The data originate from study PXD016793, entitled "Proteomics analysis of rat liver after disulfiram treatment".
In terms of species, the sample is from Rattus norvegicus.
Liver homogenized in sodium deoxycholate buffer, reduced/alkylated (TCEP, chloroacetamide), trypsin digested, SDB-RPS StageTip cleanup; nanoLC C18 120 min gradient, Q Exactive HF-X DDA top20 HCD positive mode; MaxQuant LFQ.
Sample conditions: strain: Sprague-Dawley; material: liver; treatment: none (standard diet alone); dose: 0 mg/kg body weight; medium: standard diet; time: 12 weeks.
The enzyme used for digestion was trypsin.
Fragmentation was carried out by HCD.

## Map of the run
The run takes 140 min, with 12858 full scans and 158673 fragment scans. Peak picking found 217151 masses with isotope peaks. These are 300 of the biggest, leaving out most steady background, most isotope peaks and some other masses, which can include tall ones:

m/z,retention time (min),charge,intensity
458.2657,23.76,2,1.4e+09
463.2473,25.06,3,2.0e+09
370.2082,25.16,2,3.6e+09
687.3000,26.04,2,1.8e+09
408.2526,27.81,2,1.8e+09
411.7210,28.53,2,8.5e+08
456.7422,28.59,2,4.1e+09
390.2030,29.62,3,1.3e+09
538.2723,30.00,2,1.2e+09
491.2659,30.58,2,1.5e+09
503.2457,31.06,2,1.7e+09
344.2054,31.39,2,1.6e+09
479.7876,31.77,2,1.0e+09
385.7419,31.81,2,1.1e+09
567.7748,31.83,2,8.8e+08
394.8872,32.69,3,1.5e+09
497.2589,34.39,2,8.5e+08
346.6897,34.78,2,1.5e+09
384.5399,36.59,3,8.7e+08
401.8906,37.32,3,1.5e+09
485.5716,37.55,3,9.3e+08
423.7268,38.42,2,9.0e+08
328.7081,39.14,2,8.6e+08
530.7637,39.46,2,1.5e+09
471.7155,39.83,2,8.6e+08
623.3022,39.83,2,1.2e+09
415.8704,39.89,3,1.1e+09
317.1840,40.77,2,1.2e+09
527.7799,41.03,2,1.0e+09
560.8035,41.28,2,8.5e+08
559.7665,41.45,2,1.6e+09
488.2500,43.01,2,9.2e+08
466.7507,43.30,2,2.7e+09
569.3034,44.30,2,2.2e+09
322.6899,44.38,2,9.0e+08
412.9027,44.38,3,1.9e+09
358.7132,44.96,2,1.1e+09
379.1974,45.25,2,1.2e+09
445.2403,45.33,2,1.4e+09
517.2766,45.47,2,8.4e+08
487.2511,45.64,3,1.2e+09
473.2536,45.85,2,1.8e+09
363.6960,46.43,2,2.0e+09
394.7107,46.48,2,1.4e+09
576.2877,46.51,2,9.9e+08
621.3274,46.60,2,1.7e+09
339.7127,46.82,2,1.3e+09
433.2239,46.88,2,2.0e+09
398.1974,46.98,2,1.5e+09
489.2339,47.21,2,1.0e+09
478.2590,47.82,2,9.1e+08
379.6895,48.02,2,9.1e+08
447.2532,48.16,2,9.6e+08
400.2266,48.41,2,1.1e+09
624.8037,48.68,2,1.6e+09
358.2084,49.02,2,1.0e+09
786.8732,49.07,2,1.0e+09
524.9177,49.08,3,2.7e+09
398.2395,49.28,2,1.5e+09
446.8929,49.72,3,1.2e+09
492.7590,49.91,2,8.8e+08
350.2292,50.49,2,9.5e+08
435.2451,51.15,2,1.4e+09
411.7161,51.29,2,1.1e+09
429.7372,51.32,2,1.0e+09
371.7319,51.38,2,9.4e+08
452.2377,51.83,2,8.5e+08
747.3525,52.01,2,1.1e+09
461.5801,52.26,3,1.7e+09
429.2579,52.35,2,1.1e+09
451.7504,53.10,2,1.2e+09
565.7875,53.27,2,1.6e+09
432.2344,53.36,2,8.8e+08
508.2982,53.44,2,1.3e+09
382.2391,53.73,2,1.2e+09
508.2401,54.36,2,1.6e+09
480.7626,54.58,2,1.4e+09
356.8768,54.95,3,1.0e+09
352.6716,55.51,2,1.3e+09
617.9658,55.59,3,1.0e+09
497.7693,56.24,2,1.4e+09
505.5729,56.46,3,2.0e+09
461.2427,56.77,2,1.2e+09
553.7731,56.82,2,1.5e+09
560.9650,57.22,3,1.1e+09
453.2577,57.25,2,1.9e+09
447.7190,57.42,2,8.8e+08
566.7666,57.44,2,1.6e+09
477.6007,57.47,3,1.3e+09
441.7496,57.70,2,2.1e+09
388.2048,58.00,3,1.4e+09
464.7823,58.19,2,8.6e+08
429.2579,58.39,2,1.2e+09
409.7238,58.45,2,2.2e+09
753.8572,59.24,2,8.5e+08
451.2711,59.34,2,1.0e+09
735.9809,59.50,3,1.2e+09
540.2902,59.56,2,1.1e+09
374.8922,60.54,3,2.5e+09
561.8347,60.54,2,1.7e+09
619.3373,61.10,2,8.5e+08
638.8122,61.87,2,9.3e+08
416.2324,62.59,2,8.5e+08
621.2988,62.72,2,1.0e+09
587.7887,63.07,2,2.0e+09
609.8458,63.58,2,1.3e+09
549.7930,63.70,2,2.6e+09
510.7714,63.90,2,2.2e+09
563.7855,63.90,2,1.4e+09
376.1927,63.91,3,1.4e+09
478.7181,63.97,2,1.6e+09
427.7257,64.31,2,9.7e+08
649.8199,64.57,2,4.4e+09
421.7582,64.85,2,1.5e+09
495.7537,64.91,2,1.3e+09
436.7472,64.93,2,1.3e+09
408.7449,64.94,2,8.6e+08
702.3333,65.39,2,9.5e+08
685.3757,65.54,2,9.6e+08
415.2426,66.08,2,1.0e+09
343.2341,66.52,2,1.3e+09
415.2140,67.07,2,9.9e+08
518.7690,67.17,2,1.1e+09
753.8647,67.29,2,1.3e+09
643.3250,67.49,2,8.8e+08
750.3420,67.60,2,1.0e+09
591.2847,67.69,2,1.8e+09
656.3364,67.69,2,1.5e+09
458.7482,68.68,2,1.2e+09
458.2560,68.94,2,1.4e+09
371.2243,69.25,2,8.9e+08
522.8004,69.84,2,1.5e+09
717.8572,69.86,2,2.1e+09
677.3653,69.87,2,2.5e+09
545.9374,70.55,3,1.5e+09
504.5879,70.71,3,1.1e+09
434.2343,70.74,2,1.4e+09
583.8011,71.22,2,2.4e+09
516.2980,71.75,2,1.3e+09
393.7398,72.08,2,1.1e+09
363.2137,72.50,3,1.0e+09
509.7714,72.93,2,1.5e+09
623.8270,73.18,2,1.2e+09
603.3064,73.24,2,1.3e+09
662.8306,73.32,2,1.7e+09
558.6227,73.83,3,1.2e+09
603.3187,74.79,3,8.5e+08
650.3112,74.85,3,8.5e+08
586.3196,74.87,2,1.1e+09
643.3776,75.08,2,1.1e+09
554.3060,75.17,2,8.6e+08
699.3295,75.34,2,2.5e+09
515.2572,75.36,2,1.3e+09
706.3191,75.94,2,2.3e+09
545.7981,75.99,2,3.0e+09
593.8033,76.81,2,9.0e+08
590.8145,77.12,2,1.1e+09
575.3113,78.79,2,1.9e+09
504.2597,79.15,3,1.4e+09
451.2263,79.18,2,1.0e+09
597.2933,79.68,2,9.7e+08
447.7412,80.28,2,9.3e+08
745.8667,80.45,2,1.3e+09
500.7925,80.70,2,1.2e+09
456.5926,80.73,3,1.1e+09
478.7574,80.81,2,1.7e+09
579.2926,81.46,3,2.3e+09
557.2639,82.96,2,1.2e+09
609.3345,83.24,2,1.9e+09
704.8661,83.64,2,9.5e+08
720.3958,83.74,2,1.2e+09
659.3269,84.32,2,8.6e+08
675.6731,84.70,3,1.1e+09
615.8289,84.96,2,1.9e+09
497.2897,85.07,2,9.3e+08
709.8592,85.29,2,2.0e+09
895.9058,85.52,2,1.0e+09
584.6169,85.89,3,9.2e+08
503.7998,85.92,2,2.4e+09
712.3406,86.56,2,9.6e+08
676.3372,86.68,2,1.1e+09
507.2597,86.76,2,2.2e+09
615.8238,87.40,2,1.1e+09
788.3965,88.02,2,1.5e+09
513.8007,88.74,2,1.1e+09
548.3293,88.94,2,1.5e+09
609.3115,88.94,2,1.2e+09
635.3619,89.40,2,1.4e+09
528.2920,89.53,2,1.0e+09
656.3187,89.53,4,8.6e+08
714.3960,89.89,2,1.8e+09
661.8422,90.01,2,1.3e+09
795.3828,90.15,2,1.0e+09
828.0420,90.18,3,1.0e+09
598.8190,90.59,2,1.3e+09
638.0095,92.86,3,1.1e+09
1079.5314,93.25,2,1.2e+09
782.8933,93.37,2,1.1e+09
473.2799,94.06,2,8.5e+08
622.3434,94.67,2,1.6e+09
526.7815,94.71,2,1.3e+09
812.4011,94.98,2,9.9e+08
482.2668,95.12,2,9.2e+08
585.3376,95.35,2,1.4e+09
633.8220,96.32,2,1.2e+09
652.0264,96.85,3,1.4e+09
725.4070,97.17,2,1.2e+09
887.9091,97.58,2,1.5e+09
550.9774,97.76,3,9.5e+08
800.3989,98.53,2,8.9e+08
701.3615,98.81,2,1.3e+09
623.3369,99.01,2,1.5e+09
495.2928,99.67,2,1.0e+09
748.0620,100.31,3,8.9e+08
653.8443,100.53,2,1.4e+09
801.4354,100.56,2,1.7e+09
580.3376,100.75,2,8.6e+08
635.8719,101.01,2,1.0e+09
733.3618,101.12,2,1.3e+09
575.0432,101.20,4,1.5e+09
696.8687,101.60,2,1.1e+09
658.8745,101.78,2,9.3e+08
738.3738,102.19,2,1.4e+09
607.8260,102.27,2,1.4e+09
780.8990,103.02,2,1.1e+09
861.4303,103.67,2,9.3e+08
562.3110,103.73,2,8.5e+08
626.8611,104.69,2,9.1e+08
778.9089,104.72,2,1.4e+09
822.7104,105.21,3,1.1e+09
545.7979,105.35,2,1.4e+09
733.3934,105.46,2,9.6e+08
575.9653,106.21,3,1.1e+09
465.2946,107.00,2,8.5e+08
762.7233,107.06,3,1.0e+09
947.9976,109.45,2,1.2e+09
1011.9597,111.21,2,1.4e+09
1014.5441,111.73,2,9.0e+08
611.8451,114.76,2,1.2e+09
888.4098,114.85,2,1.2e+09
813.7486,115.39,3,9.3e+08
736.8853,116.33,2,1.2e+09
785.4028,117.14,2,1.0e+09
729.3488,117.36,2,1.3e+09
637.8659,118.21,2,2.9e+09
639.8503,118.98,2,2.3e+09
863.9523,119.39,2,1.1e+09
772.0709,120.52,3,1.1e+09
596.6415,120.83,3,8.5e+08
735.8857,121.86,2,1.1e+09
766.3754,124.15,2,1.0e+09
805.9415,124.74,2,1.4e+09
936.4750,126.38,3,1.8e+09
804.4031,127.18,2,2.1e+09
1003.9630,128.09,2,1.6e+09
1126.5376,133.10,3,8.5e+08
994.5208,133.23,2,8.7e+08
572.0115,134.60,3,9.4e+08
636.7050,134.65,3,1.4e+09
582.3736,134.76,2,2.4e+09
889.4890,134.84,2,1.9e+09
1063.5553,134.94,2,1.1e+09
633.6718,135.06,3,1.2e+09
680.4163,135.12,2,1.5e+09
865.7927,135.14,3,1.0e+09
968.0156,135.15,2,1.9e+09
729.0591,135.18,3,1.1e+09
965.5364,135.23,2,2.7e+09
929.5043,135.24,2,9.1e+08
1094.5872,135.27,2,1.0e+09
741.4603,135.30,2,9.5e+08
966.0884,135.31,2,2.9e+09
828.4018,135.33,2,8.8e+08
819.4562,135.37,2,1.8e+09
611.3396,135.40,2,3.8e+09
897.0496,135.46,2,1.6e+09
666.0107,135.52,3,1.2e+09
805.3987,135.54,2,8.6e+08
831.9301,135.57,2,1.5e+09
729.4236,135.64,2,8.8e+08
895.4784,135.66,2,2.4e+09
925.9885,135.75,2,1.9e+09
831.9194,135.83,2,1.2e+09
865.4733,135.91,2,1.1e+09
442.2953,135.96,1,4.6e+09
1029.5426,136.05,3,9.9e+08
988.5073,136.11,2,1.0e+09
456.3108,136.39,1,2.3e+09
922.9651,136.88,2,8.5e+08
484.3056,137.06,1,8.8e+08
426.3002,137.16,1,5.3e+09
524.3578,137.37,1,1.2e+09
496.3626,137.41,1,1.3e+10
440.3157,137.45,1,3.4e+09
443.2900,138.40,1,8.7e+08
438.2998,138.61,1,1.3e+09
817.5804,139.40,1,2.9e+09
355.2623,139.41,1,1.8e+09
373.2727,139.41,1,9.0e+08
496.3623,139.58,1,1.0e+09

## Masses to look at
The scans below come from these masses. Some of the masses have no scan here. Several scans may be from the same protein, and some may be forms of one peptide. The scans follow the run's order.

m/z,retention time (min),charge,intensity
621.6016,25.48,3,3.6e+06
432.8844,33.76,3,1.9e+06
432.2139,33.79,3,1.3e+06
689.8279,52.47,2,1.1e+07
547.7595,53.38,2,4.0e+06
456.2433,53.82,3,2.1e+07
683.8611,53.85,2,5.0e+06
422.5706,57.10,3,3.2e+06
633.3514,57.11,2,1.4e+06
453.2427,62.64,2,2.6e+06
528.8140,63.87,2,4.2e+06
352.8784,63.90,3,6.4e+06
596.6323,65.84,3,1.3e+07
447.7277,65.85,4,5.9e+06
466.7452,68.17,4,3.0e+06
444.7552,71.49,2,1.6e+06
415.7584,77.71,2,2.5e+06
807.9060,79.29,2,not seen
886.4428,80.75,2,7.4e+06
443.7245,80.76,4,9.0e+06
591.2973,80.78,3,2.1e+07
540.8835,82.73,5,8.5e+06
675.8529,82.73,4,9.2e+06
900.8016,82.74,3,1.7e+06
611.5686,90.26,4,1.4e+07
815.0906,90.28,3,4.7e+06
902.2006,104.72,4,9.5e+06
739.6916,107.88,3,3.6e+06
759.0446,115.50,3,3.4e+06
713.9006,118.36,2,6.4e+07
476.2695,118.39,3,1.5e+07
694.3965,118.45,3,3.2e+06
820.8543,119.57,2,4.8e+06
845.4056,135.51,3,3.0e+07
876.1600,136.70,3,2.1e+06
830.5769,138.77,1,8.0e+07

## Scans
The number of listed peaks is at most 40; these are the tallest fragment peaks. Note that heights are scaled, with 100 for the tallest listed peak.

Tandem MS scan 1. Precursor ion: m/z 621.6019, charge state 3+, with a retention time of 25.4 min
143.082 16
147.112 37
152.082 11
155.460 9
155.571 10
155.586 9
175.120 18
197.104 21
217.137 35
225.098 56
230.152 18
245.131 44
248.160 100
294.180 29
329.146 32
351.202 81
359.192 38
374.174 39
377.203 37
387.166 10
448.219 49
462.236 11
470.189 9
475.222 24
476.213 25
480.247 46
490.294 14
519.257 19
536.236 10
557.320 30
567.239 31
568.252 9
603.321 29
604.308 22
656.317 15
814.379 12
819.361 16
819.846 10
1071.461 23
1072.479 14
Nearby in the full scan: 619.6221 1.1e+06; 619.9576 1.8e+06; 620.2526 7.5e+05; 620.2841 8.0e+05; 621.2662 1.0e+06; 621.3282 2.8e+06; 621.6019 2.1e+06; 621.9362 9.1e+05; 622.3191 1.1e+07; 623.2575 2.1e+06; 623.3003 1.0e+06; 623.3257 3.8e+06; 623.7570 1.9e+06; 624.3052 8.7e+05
Matched peaks: 175.120 -> y1 | 462.236 -> y4 | 519.257 -> y5 | 656.317 -> y6 | 814.379 -> y8 | 1071.461 -> y10 | 536.236 -> y10²⁺ | 819.361 -> y15²⁺ | 225.098 -> b2 | 387.166 -> b7-H2O²⁺ | 197.104 -> a2
Peptide candidates:
1. HSPPQEDPC[+57.0215]SAHGSAER selected as M+1 (good)
Protein: Sphingomyelin phosphodiesterase 2 (Smpd2, Q9ET64)

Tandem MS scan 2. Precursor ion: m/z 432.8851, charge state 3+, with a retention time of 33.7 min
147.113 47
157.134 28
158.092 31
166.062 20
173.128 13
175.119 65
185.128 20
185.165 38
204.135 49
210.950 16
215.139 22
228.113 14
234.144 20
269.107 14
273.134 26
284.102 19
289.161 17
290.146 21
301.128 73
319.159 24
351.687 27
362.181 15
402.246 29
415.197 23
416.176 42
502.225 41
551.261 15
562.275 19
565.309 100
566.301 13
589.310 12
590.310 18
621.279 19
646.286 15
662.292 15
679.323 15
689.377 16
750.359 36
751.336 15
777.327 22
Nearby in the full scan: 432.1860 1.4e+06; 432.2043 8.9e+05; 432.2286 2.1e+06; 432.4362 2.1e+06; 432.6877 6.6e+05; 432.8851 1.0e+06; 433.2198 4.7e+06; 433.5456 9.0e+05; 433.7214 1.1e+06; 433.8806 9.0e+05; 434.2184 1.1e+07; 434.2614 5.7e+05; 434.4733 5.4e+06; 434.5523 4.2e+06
Matched peaks: 175.119 -> y1 | 289.161 -> y2 | 646.286 -> y5 | 777.327 -> y6 | 158.092 -> y1-NH3 | 185.165 -> a2
Peptide candidates:
1. IVPAHMNDQNR selected as M+2 (tentative)
Protein: Mannosyltransferase (Alg9, A0ABK0LJG1), if the peptide is right

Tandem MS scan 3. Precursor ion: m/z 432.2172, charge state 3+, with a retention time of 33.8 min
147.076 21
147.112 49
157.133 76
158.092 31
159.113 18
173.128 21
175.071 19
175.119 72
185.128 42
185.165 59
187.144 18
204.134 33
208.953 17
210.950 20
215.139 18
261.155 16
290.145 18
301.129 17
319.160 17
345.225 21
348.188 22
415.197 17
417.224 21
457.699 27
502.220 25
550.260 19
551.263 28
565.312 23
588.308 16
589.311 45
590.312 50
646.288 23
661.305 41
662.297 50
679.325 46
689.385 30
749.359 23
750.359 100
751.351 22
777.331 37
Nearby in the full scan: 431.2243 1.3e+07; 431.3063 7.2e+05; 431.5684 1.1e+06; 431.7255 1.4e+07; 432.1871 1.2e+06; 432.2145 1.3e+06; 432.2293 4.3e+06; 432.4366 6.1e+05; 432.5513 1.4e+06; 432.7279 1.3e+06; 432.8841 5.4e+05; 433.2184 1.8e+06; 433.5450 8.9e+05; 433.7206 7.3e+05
Matched peaks: 175.119 -> y1 | 417.224 -> y3 | 646.288 -> y5 | 777.331 -> y6 | 457.699 -> y7²⁺ | 158.092 -> y1-NH3 | 185.165 -> a2
Peptide candidates:
1. IVPAHMNDQNR (firm)
Protein: Mannosyltransferase (Alg9, A0ABK0LJG1)

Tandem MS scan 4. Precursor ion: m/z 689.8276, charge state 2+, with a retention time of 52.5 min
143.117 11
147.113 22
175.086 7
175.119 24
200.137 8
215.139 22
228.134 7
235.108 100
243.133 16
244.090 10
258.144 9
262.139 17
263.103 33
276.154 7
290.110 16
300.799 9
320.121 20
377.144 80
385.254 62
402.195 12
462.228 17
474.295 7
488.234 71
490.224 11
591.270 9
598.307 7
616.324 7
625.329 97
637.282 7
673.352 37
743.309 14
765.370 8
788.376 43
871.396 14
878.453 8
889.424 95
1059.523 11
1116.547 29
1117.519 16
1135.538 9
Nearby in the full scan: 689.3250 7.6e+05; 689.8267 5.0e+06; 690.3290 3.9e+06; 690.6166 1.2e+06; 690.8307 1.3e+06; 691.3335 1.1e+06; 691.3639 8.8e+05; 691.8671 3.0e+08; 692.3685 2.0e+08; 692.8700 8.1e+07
Matched peaks: none made
Peptide candidates: no confident match

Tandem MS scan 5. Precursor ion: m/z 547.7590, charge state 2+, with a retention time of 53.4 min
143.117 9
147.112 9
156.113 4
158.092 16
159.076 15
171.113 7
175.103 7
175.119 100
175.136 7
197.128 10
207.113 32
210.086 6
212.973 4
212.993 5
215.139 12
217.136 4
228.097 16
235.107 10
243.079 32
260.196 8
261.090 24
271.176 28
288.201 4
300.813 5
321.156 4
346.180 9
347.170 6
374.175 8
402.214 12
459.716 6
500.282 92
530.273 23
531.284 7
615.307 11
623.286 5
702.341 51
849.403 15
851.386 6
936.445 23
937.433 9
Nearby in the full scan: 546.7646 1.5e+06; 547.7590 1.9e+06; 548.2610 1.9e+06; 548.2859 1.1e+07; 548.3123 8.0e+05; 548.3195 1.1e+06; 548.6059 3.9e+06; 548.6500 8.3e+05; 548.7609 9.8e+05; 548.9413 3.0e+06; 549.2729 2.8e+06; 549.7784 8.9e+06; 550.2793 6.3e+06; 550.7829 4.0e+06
Matched peaks: 175.119 -> y1 | 500.282 -> y4 | 615.307 -> y5 | 702.341 -> y6 | 849.403 -> y7 | 936.445 -> y8 | 159.076 -> b2 | 158.092 -> y1-NH3 | 459.716 -> y8-H2O²⁺ | 228.097 -> b3-H2O | 197.128 -> internal PV | 207.113 -> internal SF-CO | 235.107 -> internal SF
Peptide candidates:
1. ASSFSDPVER (firm)
Protein: Oxysterol-binding protein-related protein 1 (Osbpl1a, Q8K4M9)

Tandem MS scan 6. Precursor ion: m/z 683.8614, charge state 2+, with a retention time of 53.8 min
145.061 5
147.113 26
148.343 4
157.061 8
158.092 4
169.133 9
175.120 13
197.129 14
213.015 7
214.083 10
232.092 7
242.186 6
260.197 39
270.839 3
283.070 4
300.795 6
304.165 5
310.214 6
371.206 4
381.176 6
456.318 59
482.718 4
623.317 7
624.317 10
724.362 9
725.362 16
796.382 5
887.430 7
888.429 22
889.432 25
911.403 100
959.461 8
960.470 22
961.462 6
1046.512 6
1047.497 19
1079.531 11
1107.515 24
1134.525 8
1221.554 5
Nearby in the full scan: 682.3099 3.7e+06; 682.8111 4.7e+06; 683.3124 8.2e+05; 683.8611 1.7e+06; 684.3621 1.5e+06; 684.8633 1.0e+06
Matched peaks: 147.113 -> y1 | 260.197 -> y2 | 456.318 -> y4 | 371.206 -> b3 | 796.382 -> b7 | 911.403 -> b8 | 1107.515 -> b10 | 242.186 -> y2-H2O | 1079.531 -> a10 | 169.133 -> internal PV-CO | 197.129 -> internal PV | 310.214 -> internal PVI | 381.176 -> internal PPAD
Peptide candidates:
1. VRDC[+57.0215]PPADPVIK (good)
Protein: Glutathione S-transferase theta-1 (Gstt1, Q01579)
Further peaks fit a co-eluting peptide: SGSSSAYTGYVER/2 at m/z 682.31, with 145.061 -> b2 | 175.120 -> y1 | 232.092 -> b3 | 623.317 -> y5 | 724.362 -> y6 | 887.430 -> y7

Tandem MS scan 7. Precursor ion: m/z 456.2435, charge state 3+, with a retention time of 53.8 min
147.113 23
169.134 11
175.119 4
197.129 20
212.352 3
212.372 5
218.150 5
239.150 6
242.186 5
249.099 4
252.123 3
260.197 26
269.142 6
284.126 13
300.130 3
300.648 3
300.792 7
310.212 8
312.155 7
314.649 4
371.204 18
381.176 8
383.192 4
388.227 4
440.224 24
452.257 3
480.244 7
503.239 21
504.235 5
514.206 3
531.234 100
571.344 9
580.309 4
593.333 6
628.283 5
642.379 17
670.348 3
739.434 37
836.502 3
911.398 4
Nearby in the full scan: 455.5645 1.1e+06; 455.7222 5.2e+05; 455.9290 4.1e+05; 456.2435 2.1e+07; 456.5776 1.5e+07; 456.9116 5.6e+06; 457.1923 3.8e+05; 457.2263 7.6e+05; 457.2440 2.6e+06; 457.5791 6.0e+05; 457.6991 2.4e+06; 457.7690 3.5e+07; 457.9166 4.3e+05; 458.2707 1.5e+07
Same neutral mass as scan 6, at another charge and at about the same time. Recurring here: that scan's b3, b8, y1 and y2.
Matched peaks: 147.113 -> y1 | 260.197 -> y2 | 571.344 -> y5 | 642.379 -> y6 | 739.434 -> y7 | 371.204 -> b3 | 531.234 -> b4 | 628.283 -> b5 | 314.649 -> b5²⁺ | 911.398 -> b8 | 242.186 -> y2-H2O | 239.150 -> b2-NH3 | 514.206 -> b4-NH3 | 503.239 -> a4 | 169.134 -> internal PV-CO | 197.129 -> internal PV | 284.126 -> internal PAD | 310.212 -> internal PVI | 312.155 -> internal DPV | 381.176 -> internal PPAD | 383.192 -> internal ADPV | 480.244 -> internal PADPV
Peptide candidates:
1. VRDC[+57.0215]PPADPVIK (firm)
Protein: Glutathione S-transferase theta-1 (Gstt1, Q01579)

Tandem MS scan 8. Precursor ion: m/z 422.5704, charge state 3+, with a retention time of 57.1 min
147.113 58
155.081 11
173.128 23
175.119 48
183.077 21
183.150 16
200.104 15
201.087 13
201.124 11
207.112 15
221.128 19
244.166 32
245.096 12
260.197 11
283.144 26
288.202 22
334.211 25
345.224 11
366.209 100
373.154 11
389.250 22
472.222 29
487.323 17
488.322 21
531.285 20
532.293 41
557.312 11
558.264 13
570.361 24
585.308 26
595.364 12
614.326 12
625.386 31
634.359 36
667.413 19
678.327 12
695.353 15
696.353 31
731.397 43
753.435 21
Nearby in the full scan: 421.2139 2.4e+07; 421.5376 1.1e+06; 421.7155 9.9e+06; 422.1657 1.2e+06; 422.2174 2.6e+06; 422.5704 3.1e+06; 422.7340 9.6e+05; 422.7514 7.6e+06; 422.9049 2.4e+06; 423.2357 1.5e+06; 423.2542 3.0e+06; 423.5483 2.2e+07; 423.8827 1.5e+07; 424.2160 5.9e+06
Matched peaks: 175.119 -> y1 | 389.250 -> y3 | 488.322 -> y4 | 625.386 -> y5 | 753.435 -> y6 | 200.104 -> b2 | 183.077 -> b2-NH3
Peptide candidates:
1. AQAEIQHVLTR (firm)
Protein: Sphingomyelin phosphodiesterase 2 (Smpd2, Q9ET64)

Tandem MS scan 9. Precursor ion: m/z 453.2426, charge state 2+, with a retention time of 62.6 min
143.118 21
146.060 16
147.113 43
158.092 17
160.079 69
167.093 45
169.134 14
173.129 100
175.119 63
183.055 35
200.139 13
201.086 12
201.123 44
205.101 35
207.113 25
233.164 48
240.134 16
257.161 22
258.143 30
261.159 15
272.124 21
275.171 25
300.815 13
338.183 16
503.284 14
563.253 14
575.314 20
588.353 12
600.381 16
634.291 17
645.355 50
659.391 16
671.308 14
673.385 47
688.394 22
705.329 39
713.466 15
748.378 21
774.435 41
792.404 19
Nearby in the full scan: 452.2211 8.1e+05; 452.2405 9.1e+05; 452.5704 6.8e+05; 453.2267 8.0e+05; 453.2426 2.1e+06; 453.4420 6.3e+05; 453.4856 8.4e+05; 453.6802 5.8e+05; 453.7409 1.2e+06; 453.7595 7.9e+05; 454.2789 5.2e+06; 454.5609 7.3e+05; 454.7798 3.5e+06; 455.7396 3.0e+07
Matched peaks: 147.113 -> y1 | 275.171 -> y2 | 503.284 -> y4 | 673.385 -> y6 | 774.435 -> y7 | 257.161 -> y2-H2O | 258.143 -> y2-NH3 | 205.101 -> a2
Peptide candidates:
1. MTGLDLQK (firm)
Protein: Mitochondrial ribosomal protein S22 (Mrps22, Q0D2L2)

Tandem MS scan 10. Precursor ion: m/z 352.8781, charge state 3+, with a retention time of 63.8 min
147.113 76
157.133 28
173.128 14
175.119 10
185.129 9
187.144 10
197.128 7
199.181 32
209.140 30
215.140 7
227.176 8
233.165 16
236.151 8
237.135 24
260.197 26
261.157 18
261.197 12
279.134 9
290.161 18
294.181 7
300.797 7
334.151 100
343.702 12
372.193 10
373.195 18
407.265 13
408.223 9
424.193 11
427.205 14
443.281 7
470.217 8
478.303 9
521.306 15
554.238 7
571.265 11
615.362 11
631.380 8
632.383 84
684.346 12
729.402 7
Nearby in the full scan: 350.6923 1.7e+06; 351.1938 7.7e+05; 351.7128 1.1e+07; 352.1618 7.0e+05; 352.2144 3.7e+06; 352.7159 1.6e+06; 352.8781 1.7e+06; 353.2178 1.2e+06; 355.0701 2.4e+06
Matched peaks: 147.113 -> y1 | 260.197 -> y2 | 407.265 -> y3 | 478.303 -> y4 | 615.362 -> y5 | 729.402 -> y6 | 227.176 -> b2 | 199.181 -> a2 | 424.193 -> internal TNHA | 470.217 -> internal NHAF
Peptide candidates:
1. LLTNHAFIK (firm)
Protein: Dual specificity mitogen-activated protein kinase kinase 2 (Map2k2, P36506)

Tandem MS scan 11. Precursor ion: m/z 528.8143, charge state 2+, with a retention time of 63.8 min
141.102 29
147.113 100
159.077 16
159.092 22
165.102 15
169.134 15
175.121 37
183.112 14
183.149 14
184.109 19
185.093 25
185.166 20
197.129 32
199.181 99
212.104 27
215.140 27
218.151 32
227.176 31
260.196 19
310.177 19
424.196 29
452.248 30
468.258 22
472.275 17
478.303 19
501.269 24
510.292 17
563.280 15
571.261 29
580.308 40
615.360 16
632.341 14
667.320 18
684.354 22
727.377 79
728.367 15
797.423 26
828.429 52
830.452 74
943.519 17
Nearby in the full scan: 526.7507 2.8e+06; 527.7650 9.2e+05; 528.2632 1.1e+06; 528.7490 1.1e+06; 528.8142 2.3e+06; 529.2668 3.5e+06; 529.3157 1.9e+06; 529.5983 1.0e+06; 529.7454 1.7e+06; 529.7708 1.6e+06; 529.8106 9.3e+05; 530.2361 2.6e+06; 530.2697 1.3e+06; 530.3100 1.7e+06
Same neutral mass as scan 10, in a different charge state and at about the same time. Recurring here: that scan's b2, y1, y2, y4 and y5.
Matched peaks: 147.113 -> y1 | 260.196 -> y2 | 478.303 -> y4 | 615.360 -> y5 | 830.452 -> y7 | 472.275 -> y8²⁺ | 227.176 -> b2 | 797.423 -> b7 | 199.181 -> a2 | 424.196 -> internal TNHA
Peptide candidates:
1. LLTNHAFIK (firm)
Protein: Dual specificity mitogen-activated protein kinase kinase 2 (Map2k2, P36506)
Further peaks fit a co-eluting peptide: AGTTFQSFAK/2 at m/z 529.27, with 218.151 -> y2 | 452.248 -> y4 | 580.308 -> y5 | 727.377 -> y6 | 828.429 -> y7

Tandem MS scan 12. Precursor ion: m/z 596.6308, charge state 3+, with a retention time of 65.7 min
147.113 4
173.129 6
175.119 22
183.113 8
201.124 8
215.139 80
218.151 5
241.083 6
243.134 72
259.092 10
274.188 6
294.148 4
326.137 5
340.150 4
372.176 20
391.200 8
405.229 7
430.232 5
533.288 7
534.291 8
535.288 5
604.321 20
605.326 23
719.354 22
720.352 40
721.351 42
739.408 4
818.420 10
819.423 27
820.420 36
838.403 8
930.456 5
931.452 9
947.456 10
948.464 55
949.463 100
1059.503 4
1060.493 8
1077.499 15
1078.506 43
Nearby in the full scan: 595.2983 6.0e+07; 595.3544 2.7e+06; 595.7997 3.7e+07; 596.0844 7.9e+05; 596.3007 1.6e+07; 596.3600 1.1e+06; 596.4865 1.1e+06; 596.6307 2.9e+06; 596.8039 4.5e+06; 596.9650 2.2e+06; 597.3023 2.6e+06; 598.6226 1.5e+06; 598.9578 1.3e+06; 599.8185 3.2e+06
Matched peaks: 147.113 -> y1 | 294.148 -> y2 | 391.200 -> y3 | 838.403 -> b8 | 739.408 -> y7-CH4SO
Peptide candidates:
1. KGEHLSDAFAQVNPM[+15.9949]K (good)
Protein: Glutathione S-transferase theta-1 (Gstt1, Q01579)
Further peaks fit a co-eluting peptide: IEEVDAQMVR/2 at m/z 595.30, with 175.119 -> y1 | 243.134 -> b2 | 274.188 -> y2 | 372.176 -> b3 | 405.229 -> y3 | 533.288 -> y4 | 604.321 -> y5 | 719.354 -> y6 | 818.420 -> y7 | 947.456 -> y8

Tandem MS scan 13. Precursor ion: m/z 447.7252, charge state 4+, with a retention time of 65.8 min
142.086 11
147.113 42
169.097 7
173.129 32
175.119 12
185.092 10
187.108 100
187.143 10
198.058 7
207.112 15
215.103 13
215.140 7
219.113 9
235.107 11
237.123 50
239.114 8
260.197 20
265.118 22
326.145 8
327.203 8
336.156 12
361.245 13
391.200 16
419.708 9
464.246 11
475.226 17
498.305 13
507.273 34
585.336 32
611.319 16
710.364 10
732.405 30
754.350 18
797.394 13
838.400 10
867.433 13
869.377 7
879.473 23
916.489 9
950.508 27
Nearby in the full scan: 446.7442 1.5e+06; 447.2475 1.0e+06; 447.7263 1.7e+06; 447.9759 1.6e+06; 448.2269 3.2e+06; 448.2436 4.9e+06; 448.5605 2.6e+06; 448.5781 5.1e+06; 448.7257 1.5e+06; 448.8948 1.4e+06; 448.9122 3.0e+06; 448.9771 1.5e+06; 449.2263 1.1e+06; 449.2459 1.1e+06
The same neutral mass as scan 12, in a different charge state and at about the same time. Shared peaks include that scan's b8, y1 and y3.
Matched peaks: 147.113 -> y1 | 391.200 -> y3 | 838.400 -> b8 | 419.708 -> b8²⁺ | 327.203 -> y3-CH4SO | 169.097 -> b2-NH3
Peptide candidates:
1. KGEHLSDAFAQVNPM[+15.9949]K (tentative)
Protein: Glutathione S-transferase theta-1 (Gstt1, Q01579), if the peptide is right

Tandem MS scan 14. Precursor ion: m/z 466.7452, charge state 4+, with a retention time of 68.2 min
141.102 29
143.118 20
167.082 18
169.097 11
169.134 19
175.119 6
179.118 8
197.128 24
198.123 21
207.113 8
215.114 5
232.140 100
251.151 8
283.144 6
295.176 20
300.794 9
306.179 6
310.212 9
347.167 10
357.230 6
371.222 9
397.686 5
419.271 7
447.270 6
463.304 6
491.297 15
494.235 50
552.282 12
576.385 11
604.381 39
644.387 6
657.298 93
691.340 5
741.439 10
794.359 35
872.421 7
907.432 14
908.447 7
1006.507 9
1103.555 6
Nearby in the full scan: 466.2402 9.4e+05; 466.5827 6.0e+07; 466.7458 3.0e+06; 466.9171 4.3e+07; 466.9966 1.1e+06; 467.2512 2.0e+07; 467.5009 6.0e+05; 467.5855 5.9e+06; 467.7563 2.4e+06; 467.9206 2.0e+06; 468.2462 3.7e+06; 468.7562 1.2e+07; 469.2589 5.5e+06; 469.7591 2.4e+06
Matched peaks: none made
Peptide candidates: unidentified

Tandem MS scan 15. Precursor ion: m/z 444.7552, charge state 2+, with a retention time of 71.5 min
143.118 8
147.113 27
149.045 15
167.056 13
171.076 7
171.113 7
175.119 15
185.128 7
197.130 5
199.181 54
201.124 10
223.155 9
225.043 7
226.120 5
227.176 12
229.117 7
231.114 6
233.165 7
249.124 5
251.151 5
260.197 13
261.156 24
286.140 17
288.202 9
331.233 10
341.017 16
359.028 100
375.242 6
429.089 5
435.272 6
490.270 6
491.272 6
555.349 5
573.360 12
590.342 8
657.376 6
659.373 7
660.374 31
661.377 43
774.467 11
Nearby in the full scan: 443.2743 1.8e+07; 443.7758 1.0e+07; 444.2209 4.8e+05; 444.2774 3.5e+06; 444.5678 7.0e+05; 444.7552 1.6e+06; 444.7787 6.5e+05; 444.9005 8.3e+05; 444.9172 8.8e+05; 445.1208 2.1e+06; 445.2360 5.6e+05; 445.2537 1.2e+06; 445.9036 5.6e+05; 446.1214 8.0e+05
Matched peaks: 147.113 -> y1 | 260.197 -> y2 | 331.233 -> y3 | 185.128 -> b2
Peptide candidates:
1. AIGRC[+57.0215]AIK (fair)
Protein: AP-2 complex subunit beta (Ap2b1, P62944) (or a close relative), if the peptide is right

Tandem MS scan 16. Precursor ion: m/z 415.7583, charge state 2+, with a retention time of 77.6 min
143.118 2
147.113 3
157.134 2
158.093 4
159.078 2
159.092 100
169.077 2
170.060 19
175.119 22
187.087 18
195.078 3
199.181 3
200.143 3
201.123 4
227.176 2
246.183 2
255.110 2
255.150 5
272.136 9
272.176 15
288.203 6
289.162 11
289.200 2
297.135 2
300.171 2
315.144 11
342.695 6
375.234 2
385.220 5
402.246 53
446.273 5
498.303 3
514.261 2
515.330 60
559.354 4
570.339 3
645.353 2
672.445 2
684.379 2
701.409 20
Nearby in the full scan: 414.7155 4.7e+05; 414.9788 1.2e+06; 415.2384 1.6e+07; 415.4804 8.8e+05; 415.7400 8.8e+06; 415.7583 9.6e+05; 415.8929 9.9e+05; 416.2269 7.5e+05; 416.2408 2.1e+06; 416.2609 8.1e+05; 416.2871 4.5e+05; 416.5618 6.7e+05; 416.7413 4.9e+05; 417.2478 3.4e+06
Matched peaks: 175.119 -> y1 | 288.203 -> y2 | 446.273 -> y4 | 559.354 -> y5 | 672.445 -> y6 | 159.078 -> b2 | 158.093 -> y1-NH3
Peptide candidates:
1. SALISALR (good)
Protein: Sphingomyelin phosphodiesterase 2 (Smpd2, Q9ET64)

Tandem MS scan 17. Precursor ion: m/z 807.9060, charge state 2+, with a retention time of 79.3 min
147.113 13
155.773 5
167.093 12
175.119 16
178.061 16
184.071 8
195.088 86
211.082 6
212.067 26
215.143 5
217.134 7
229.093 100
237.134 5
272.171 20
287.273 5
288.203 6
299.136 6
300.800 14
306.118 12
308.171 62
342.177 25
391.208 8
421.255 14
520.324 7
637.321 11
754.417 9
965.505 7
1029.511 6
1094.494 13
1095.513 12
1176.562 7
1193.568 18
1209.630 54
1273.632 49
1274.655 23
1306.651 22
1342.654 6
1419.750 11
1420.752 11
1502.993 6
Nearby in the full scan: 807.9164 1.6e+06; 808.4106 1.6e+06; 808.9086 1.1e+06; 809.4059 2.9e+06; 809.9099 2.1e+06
Matched peaks: 175.119 -> y1 | 288.203 -> y2 | 754.417 -> y6 | 1029.511 -> y8 | 1273.632 -> y10 | 637.321 -> y10²⁺ | 229.093 -> b2 | 342.177 -> b3 | 1209.630 -> y10-CH4SO | 211.082 -> b2-H2O | 212.067 -> b2-NH3
Peptide candidates:
1. NNIPFQM[+15.9949]HTVELR (firm)
Protein: Glutathione S-transferase theta-1 (Gstt1, Q01579)

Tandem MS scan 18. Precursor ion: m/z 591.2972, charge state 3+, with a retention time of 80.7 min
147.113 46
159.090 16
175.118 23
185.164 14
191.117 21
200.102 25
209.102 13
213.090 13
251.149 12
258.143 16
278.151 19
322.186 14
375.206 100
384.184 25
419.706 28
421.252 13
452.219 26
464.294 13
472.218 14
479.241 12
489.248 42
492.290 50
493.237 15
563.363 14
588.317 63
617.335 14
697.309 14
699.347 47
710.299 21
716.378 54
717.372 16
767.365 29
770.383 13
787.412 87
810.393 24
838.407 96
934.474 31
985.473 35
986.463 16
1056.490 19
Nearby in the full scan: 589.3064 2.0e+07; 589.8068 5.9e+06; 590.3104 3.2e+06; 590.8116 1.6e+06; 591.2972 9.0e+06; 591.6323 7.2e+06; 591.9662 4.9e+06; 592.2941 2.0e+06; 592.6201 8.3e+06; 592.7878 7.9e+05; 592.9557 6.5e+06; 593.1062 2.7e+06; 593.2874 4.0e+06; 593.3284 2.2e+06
Relative to scan 12, this peptide measures about 16.00 Da lighter. Shared peaks include that scan's b8 and y1. Moved by the same mass: that scan's y2 to 278.151, y3 to 375.206.
Matched peaks: 147.113 -> y1 | 278.151 -> y2 | 375.206 -> y3 | 489.248 -> y4 | 588.317 -> y5 | 716.378 -> y6 | 787.412 -> y7 | 934.474 -> y8 | 452.219 -> b4 | 767.365 -> b7 | 384.184 -> b7²⁺ | 838.407 -> b8 | 419.706 -> b8²⁺ | 985.473 -> b9 | 493.237 -> b9²⁺ | 1056.490 -> b10 | 699.347 -> b13²⁺ | 472.218 -> y4-NH3 | 770.383 -> y7-NH3 | 200.102 -> internal AQ | 251.149 -> internal HL
Peptide candidates:
1. KGEHLSDAFAQVNPMK (firm)
Protein: Glutathione S-transferase theta-1 (Gstt1, Q01579)

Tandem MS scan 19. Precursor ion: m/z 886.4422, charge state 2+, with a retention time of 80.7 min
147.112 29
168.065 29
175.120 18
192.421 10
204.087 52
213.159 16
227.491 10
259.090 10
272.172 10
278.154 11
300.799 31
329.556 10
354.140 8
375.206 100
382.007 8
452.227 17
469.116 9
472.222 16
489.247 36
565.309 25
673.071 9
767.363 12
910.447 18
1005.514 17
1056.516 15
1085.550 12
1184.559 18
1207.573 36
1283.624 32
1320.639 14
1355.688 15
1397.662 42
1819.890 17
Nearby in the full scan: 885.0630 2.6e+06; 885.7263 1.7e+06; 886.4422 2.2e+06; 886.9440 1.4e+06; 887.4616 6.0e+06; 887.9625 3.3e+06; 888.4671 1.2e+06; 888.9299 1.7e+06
The same neutral mass as scan 18, at another charge and at about the same time. Shared peaks include scan 18's b4, b7, y1, y2, y3 and y4.
Matched peaks: 147.112 -> y1 | 278.154 -> y2 | 375.206 -> y3 | 489.247 -> y4 | 1005.514 -> y9 | 1207.573 -> y11 | 1320.639 -> y12 | 452.227 -> b4 | 565.309 -> b5 | 767.363 -> b7 | 1056.516 -> b10 | 1184.559 -> b11 | 1283.624 -> b12 | 1397.662 -> b13 | 472.222 -> y4-NH3
Peptide candidates:
1. KGEHLSDAFAQVNPMK (firm)
Protein: Glutathione S-transferase theta-1 (Gstt1, Q01579)

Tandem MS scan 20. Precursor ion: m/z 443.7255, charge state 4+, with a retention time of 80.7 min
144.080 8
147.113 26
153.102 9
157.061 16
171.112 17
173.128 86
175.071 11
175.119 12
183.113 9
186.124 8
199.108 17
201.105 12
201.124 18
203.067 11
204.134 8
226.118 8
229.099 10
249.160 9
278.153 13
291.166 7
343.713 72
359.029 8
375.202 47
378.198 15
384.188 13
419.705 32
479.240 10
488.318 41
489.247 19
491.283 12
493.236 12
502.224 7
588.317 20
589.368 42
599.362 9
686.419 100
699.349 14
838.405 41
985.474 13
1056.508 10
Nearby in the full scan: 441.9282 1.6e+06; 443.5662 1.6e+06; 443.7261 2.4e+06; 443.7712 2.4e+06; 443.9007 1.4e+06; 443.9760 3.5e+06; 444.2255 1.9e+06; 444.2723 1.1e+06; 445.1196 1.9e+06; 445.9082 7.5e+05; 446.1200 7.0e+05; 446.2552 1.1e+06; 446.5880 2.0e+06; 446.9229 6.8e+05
Same neutral mass as scan 19, in a different charge state and at about the same time. Shared peaks include that scan's b10, y1, y2, y3 and y4.
Matched peaks: 147.113 -> y1 | 278.153 -> y2 | 375.202 -> y3 | 489.247 -> y4 | 588.317 -> y5 | 186.124 -> b2 | 384.188 -> b7²⁺ | 838.405 -> b8 | 419.705 -> b8²⁺ | 985.474 -> b9 | 493.236 -> b9²⁺ | 1056.508 -> b10 | 699.349 -> b13²⁺
Peptide candidates:
1. KGEHLSDAFAQVNPMK (firm)
Protein: Glutathione S-transferase theta-1 (Gstt1, Q01579)

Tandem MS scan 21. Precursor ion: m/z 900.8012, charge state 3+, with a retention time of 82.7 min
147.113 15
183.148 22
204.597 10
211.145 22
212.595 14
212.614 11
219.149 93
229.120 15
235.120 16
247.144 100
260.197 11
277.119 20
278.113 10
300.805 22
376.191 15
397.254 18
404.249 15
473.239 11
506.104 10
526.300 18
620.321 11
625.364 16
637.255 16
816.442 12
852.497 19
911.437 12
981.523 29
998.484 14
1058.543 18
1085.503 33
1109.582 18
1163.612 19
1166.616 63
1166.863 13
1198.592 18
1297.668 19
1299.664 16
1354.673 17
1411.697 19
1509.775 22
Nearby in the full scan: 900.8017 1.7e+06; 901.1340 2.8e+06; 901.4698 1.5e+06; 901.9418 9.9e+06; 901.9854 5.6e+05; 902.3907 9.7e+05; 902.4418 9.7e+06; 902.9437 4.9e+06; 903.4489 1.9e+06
Matched peaks: 147.113 -> y1 | 404.249 -> y3 | 620.321 -> y5 | 911.437 -> y7 | 998.484 -> y8 | 1085.503 -> y9 | 1198.592 -> y10 | 1299.664 -> y11 | 1509.775 -> y13 | 247.144 -> b2 | 376.191 -> b3 | 473.239 -> b4 | 219.149 -> a2 | 183.148 -> internal PL-CO | 211.145 -> internal PL | 235.120 -> internal PH | 277.119 -> internal FE
Peptide candidates:
1. VFEPLPHENKPLTLSSYQTDKEK (firm)
Protein: Cystatin-B (Cstb, P01041)

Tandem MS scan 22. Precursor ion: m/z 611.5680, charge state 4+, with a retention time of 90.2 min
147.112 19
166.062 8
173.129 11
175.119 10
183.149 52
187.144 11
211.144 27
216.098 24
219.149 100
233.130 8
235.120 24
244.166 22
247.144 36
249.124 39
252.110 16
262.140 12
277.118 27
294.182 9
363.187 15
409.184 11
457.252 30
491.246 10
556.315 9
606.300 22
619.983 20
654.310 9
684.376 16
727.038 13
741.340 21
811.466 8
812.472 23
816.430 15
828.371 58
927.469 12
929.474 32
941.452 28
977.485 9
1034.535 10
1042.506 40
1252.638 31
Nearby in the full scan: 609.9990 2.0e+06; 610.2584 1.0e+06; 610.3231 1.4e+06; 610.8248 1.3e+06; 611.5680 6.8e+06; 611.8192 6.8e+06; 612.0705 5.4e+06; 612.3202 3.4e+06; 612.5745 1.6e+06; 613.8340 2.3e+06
Compared with scan 21, this peptide measures about 257.14 Da lighter. Recurring here: scan 21's b2 and y1. Shifted by that mass: that scan's y5 to 363.187 (y3 here), y7 to 654.310 (y5 here), y8 to 741.340 (y6 here), y9 to 828.371 (y7 here), y10 to 941.452 (y8 here).
Matched peaks: 147.112 -> y1 | 262.140 -> y2 | 363.187 -> y3 | 491.246 -> y4 | 654.310 -> y5 | 741.340 -> y6 | 828.371 -> y7 | 941.452 -> y8 | 1042.506 -> y9 | 1252.638 -> y11 | 929.474 -> y16²⁺ | 619.983 -> y16³⁺ | 1034.535 -> y18²⁺ | 247.144 -> b2 | 219.149 -> a2 | 183.149 -> internal PL-CO | 211.144 -> internal PL | 235.120 -> internal PH | 249.124 -> internal FE-CO | 277.118 -> internal FE | 606.300 -> internal PHENK
Peptide candidates:
1. VFEPLPHENKPLTLSSYQTDK (firm)
Protein: Cystatin-B (Cstb, P01041)

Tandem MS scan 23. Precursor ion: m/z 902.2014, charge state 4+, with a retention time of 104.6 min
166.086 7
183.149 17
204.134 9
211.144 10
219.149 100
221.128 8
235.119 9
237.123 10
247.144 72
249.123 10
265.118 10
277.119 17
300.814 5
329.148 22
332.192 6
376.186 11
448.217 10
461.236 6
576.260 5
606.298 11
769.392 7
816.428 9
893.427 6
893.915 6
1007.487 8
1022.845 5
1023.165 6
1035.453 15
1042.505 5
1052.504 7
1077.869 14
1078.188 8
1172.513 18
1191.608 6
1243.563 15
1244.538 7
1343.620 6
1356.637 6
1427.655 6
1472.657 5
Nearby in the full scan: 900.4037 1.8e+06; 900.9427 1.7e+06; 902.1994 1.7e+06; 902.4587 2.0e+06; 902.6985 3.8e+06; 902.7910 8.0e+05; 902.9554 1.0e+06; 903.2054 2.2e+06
Compared with scan 21, the neutral mass is about 905.39 Da heavier. The peaks in common include scan 21's b2 and b3. Moved by the same mass: that scan's y1 to 1052.504 (y8 here).
Matched peaks: 166.086 -> y1 | 329.148 -> y2 | 1052.504 -> y8 | 1007.487 -> y25³⁺ | 247.144 -> b2 | 376.186 -> b3 | 1191.608 -> b10 | 219.149 -> a2 | 183.149 -> internal PL-CO | 211.144 -> internal PL | 235.119 -> internal PH | 237.123 -> internal TY-CO | 249.123 -> internal FE-CO | 265.118 -> internal TY | 277.119 -> internal FE | 606.298 -> internal PHENK
Peptide candidates:
1. VFEPLPHENKPLTLSSYQTDKEKHDELTYF (tentative)
Protein: Cystatin-B (Cstb, P01041), if the peptide is right

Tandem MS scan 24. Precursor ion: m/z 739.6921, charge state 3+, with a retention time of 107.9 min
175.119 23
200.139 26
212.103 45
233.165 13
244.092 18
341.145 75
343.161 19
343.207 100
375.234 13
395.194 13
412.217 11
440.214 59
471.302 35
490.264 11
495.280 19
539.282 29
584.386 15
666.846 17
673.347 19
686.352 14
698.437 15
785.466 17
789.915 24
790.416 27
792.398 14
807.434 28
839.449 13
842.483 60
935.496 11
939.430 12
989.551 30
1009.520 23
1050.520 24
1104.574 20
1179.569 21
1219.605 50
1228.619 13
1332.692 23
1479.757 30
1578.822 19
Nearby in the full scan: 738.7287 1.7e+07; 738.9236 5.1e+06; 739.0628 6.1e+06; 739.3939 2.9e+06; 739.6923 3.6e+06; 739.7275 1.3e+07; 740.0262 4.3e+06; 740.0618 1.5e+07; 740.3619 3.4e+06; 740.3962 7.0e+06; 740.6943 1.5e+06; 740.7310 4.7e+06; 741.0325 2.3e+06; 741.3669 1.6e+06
Matched peaks: 175.119 -> y1 | 375.234 -> y3 | 490.264 -> y4 | 807.434 -> y7 | 935.496 -> y8 | 1050.520 -> y9 | 1179.569 -> y10 | 792.398 -> b7 | 939.430 -> b8 | 790.416 -> y7-NH3
Peptide candidates:
1. LHDINAQM[+15.9949]VEDQGFLDSLR (firm)
Protein: AP-2 complex subunit beta (Ap2b1, P62944)
Further peaks fit a co-eluting peptide: AKPNEVVFLDDFGSNLKPAR/3 at m/z 739.73, with 200.139 -> b2 | 343.207 -> y3 | 471.302 -> y4 | 584.386 -> y5 | 785.466 -> y7 | 842.483 -> y8 | 989.551 -> y9 | 1104.574 -> y10 | 1219.605 -> y11 | 1228.619 -> b11 | 1332.692 -> y12 | 1479.757 -> y13 | 1578.822 -> y14

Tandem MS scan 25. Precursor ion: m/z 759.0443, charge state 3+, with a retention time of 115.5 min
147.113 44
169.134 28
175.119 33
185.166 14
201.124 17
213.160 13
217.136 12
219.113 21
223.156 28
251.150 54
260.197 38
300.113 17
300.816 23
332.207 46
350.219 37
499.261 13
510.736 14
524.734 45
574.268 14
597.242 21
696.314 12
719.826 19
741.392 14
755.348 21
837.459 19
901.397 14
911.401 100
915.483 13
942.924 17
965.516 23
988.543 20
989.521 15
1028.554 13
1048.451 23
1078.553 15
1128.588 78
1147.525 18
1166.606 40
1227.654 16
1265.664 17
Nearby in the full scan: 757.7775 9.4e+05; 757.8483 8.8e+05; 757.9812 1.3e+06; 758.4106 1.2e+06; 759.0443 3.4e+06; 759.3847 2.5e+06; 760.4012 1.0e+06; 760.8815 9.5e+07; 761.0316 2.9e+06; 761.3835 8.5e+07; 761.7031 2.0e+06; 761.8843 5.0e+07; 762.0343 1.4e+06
Matched peaks: 147.113 -> y1 | 260.197 -> y2 | 837.459 -> y7 | 965.516 -> y8 | 1128.588 -> y9 | 1227.654 -> y10 | 300.113 -> b2 | 597.242 -> b5 | 696.314 -> b6 | 911.401 -> b8 | 1048.451 -> b9 | 524.734 -> b9²⁺ | 1147.525 -> b10 | 574.268 -> b10²⁺ | 719.826 -> b12²⁺ | 755.348 -> b13²⁺ | 901.397 -> b15²⁺ | 942.924 -> b16-H2O²⁺
Peptide candidates:
1. C[+39.9949]RAPEVSQHVYQAYETILK (fair)
Protein: a variant or close relative of AP-2 complex subunit beta (Ap2b1, P62944), if the peptide is right

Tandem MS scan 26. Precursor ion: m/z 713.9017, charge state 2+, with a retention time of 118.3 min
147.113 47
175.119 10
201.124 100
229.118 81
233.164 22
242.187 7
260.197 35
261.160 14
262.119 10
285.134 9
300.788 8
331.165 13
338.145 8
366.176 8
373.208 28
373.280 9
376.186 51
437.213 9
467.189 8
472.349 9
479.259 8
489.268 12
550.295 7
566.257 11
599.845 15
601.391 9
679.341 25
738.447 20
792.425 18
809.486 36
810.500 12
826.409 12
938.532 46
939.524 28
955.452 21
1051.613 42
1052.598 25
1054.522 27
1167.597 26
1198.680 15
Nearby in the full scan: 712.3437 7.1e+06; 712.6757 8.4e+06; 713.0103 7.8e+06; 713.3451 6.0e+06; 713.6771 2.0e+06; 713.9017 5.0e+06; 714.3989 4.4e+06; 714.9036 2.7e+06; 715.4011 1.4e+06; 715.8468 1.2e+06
Matched peaks: 147.113 -> y1 | 260.197 -> y2 | 373.280 -> y3 | 472.349 -> y4 | 601.391 -> y5 | 738.447 -> y6 | 809.486 -> y7 | 938.532 -> y8 | 1051.613 -> y9 | 1198.680 -> y10 | 599.845 -> y10²⁺ | 229.118 -> b2 | 376.186 -> b3 | 489.268 -> b4 | 826.409 -> b7 | 955.452 -> b8 | 1054.522 -> b9 | 1167.597 -> b10 | 242.187 -> y2-H2O | 201.124 -> a2 | 233.164 -> internal LF-CO | 261.160 -> internal LF | 338.145 -> internal EAH | 366.176 -> internal HEV | 437.213 -> internal AHEV | 467.189 -> internal EAHE | 479.259 -> internal HEVI
Peptide candidates:
1. DLFLEAHEVILK (firm)
Protein: Glutathione S-transferase theta-1 (Gstt1, Q01579)

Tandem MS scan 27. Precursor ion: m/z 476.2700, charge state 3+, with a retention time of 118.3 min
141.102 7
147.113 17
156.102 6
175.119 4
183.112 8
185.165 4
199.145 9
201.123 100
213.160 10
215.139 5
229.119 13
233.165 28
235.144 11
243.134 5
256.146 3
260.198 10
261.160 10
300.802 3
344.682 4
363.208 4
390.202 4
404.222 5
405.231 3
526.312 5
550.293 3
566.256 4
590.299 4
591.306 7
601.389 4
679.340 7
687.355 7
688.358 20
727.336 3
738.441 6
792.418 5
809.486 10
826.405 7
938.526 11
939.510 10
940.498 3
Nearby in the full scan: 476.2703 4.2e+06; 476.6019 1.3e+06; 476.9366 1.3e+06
The same neutral mass as scan 26, at another charge and at about the same time. The peaks in common include scan 26's b2, b7, y1, y2, y5, y6, y7 and y8.
Matched peaks: 147.113 -> y1 | 260.198 -> y2 | 601.389 -> y5 | 738.441 -> y6 | 809.486 -> y7 | 938.526 -> y8 | 526.312 -> y9²⁺ | 229.119 -> b2 | 826.405 -> b7 | 201.123 -> a2 | 185.165 -> internal VI-CO | 213.160 -> internal VI | 215.139 -> internal LE-CO | 233.165 -> internal LF-CO | 243.134 -> internal LE | 261.160 -> internal LF | 390.202 -> internal FLE
Peptide candidates:
1. DLFLEAHEVILK (firm)
Protein: Glutathione S-transferase theta-1 (Gstt1, Q01579)

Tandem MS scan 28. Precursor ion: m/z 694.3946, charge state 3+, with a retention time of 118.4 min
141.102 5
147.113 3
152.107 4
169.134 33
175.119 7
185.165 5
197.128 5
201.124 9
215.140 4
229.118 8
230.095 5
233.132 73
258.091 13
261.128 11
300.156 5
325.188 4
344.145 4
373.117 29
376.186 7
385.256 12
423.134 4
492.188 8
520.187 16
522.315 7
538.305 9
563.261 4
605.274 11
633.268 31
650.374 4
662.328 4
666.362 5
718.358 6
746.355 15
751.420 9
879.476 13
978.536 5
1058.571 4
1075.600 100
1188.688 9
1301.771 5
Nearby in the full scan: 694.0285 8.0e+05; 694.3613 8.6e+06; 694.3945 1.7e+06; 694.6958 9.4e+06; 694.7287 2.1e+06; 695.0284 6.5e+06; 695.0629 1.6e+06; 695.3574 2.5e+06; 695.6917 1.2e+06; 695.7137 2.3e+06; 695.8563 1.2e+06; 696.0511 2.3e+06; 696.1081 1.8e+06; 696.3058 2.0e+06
Matched peaks: none made
Peptide candidates: unassigned
Some peaks fit a peptide that may have been co-isolated: M[+15.9949]IPC[+57.0215]DFLIPVQTQHPIR/3 at m/z 694.36, with 175.119 -> y1 | 261.128 -> b2 | 385.256 -> y3 | 522.315 -> y4 | 650.374 -> y5 | 751.420 -> y6 | 879.476 -> y7 | 1075.600 -> y9 | 1188.688 -> y10 | 1301.771 -> y11

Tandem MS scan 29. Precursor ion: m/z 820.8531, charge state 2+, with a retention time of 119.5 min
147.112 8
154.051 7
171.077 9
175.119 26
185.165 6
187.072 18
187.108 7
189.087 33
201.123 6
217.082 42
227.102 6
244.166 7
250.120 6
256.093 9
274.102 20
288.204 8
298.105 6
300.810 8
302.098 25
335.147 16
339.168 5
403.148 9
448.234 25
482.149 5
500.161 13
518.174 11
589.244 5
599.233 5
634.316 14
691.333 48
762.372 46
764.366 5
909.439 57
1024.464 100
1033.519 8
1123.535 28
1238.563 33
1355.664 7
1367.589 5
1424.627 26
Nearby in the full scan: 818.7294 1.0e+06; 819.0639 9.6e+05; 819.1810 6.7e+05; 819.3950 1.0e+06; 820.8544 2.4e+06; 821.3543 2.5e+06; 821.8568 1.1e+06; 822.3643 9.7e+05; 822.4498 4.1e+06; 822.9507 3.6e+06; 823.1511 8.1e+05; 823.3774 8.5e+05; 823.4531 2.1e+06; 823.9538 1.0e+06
Matched peaks: 175.119 -> y1 | 335.147 -> y2 | 448.234 -> y3 | 634.316 -> y4 | 691.333 -> y5 | 762.372 -> y6 | 909.439 -> y7 | 1024.464 -> y8 | 1123.535 -> y9 | 1238.563 -> y10 | 1424.627 -> y12 | 217.082 -> b2 | 274.102 -> b3 | 403.148 -> b4 | 518.174 -> b5 | 256.093 -> b3-H2O | 500.161 -> b5-H2O | 599.233 -> b6-H2O | 189.087 -> a2 | 187.072 -> internal EG | 302.098 -> internal GED
Peptide candidates:
1. SEGEDVDFAGWLC[+57.0215]R (firm)
Protein: Dual specificity mitogen-activated protein kinase kinase 2 (Map2k2, P36506)

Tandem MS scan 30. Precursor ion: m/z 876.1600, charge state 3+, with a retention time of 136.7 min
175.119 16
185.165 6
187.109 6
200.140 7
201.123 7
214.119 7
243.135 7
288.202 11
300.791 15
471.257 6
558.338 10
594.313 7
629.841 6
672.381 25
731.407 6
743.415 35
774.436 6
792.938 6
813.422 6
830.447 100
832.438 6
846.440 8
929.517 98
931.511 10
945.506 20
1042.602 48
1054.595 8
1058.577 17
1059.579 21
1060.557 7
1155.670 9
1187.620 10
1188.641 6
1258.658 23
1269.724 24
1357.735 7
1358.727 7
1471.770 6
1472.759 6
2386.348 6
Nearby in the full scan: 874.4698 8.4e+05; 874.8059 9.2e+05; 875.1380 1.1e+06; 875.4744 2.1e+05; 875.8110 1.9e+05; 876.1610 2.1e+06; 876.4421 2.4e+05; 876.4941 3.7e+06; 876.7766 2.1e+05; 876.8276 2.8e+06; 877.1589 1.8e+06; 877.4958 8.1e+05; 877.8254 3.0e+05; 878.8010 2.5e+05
Matched peaks: 175.119 -> y1 | 288.202 -> y2 | 558.338 -> y5 | 672.381 -> y6 | 743.415 -> y7 | 830.447 -> y8 | 929.517 -> y9 | 1042.602 -> y10 | 1155.670 -> y11 | 1269.724 -> y12 | 471.257 -> b4 | 731.407 -> b6 | 846.440 -> b7 | 945.506 -> b8 | 1058.577 -> b9 | 1187.620 -> b10 | 594.313 -> b10²⁺ | 1258.658 -> b11 | 629.841 -> b11²⁺ | 1357.735 -> b12 | 1471.770 -> b13 | 792.938 -> b14²⁺ | 813.422 -> y8-NH3 | 187.109 -> internal VS | 214.119 -> internal VN | 243.135 -> internal IE | 1059.579 -> b9 iso1
Peptide candidates:
1. KNEVFLDVIEAVNLLVSANGNVLR (firm)
Protein: AP-1 complex subunit mu-1 (Ap1m1, Q32Q06)

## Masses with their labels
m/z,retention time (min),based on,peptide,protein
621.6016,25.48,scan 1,HSPPQEDPC[+57.0215]SAHGSAER selected as M+1,Smpd2
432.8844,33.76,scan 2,IVPAHMNDQNR selected as M+2 (uncertain),"Alg9, if the peptide is right"
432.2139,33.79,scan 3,IVPAHMNDQNR,Alg9
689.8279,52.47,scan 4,unlabelled,-
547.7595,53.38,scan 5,ASSFSDPVER,Osbpl1a
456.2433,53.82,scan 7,VRDC[+57.0215]PPADPVIK,Gstt1
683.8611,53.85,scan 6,VRDC[+57.0215]PPADPVIK,Gstt1
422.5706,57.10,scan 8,AQAEIQHVLTR,Smpd2
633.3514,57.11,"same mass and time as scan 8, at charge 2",AQAEIQHVLTR,Smpd2
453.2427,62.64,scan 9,MTGLDLQK,Mrps22
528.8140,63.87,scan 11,LLTNHAFIK,Map2k2
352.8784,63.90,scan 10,LLTNHAFIK,Map2k2
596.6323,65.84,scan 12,KGEHLSDAFAQVNPM[+15.9949]K,Gstt1
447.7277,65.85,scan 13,KGEHLSDAFAQVNPM[+15.9949]K (uncertain),"Gstt1, if the peptide is right"
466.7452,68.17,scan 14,unlabelled,-
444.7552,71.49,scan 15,AIGRC[+57.0215]AIK (uncertain),"Ap2b1 (or a close relative), if the peptide is right"
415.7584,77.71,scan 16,SALISALR,Smpd2
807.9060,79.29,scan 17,NNIPFQM[+15.9949]HTVELR,Gstt1
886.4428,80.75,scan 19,KGEHLSDAFAQVNPMK,Gstt1
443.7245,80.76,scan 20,KGEHLSDAFAQVNPMK,Gstt1
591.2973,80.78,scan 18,KGEHLSDAFAQVNPMK,Gstt1
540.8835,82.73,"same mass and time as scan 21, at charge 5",VFEPLPHENKPLTLSSYQTDKEK,Cstb
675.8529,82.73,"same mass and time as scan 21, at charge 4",VFEPLPHENKPLTLSSYQTDKEK,Cstb
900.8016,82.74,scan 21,VFEPLPHENKPLTLSSYQTDKEK,Cstb
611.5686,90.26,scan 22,VFEPLPHENKPLTLSSYQTDK,Cstb
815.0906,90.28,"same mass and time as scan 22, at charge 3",VFEPLPHENKPLTLSSYQTDK,Cstb
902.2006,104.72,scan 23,VFEPLPHENKPLTLSSYQTDKEKHDELTYF (uncertain),"Cstb, if the peptide is right"
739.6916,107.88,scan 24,LHDINAQM[+15.9949]VEDQGFLDSLR,Ap2b1
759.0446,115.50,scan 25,C[+39.9949]RAPEVSQHVYQAYETILK (uncertain),"a variant or close relative of Ap2b1, if the peptide is right"
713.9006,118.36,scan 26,DLFLEAHEVILK,Gstt1
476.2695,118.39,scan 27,DLFLEAHEVILK,Gstt1
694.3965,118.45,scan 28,unlabelled,-
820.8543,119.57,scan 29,SEGEDVDFAGWLC[+57.0215]R,Map2k2
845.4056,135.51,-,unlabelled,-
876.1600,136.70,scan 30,KNEVFLDVIEAVNLLVSANGNVLR,Ap1m1
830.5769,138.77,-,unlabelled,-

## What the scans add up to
- Scans 1, 8 and 16: 3 peptides of Sphingomyelin phosphodiesterase 2 (Smpd2, Q9ET64). These scans cover residues 283-307 and 385-395 of its 422 residues.
- Scans 6, 7, 12, 17, 18, 19, 20, 26 and 27: 4 peptides of Glutathione S-transferase theta-1 (Gstt1, Q01579). These scans cover residues 24-52 and 205-228 of its 240 residues. Scan 13 may belong here too.
- Scans 10, 11 and 29: 2 peptides of Dual specificity mitogen-activated protein kinase kinase 2 (Map2k2, P36506). These scans cover residues 362-370 and 372-385 of its 400 residues.
- Scans 21 and 22: 2 peptides of Cystatin-B (Cstb, P01041). These scans cover residues 69-91 of its 98 residues. Scan 23 may belong here too.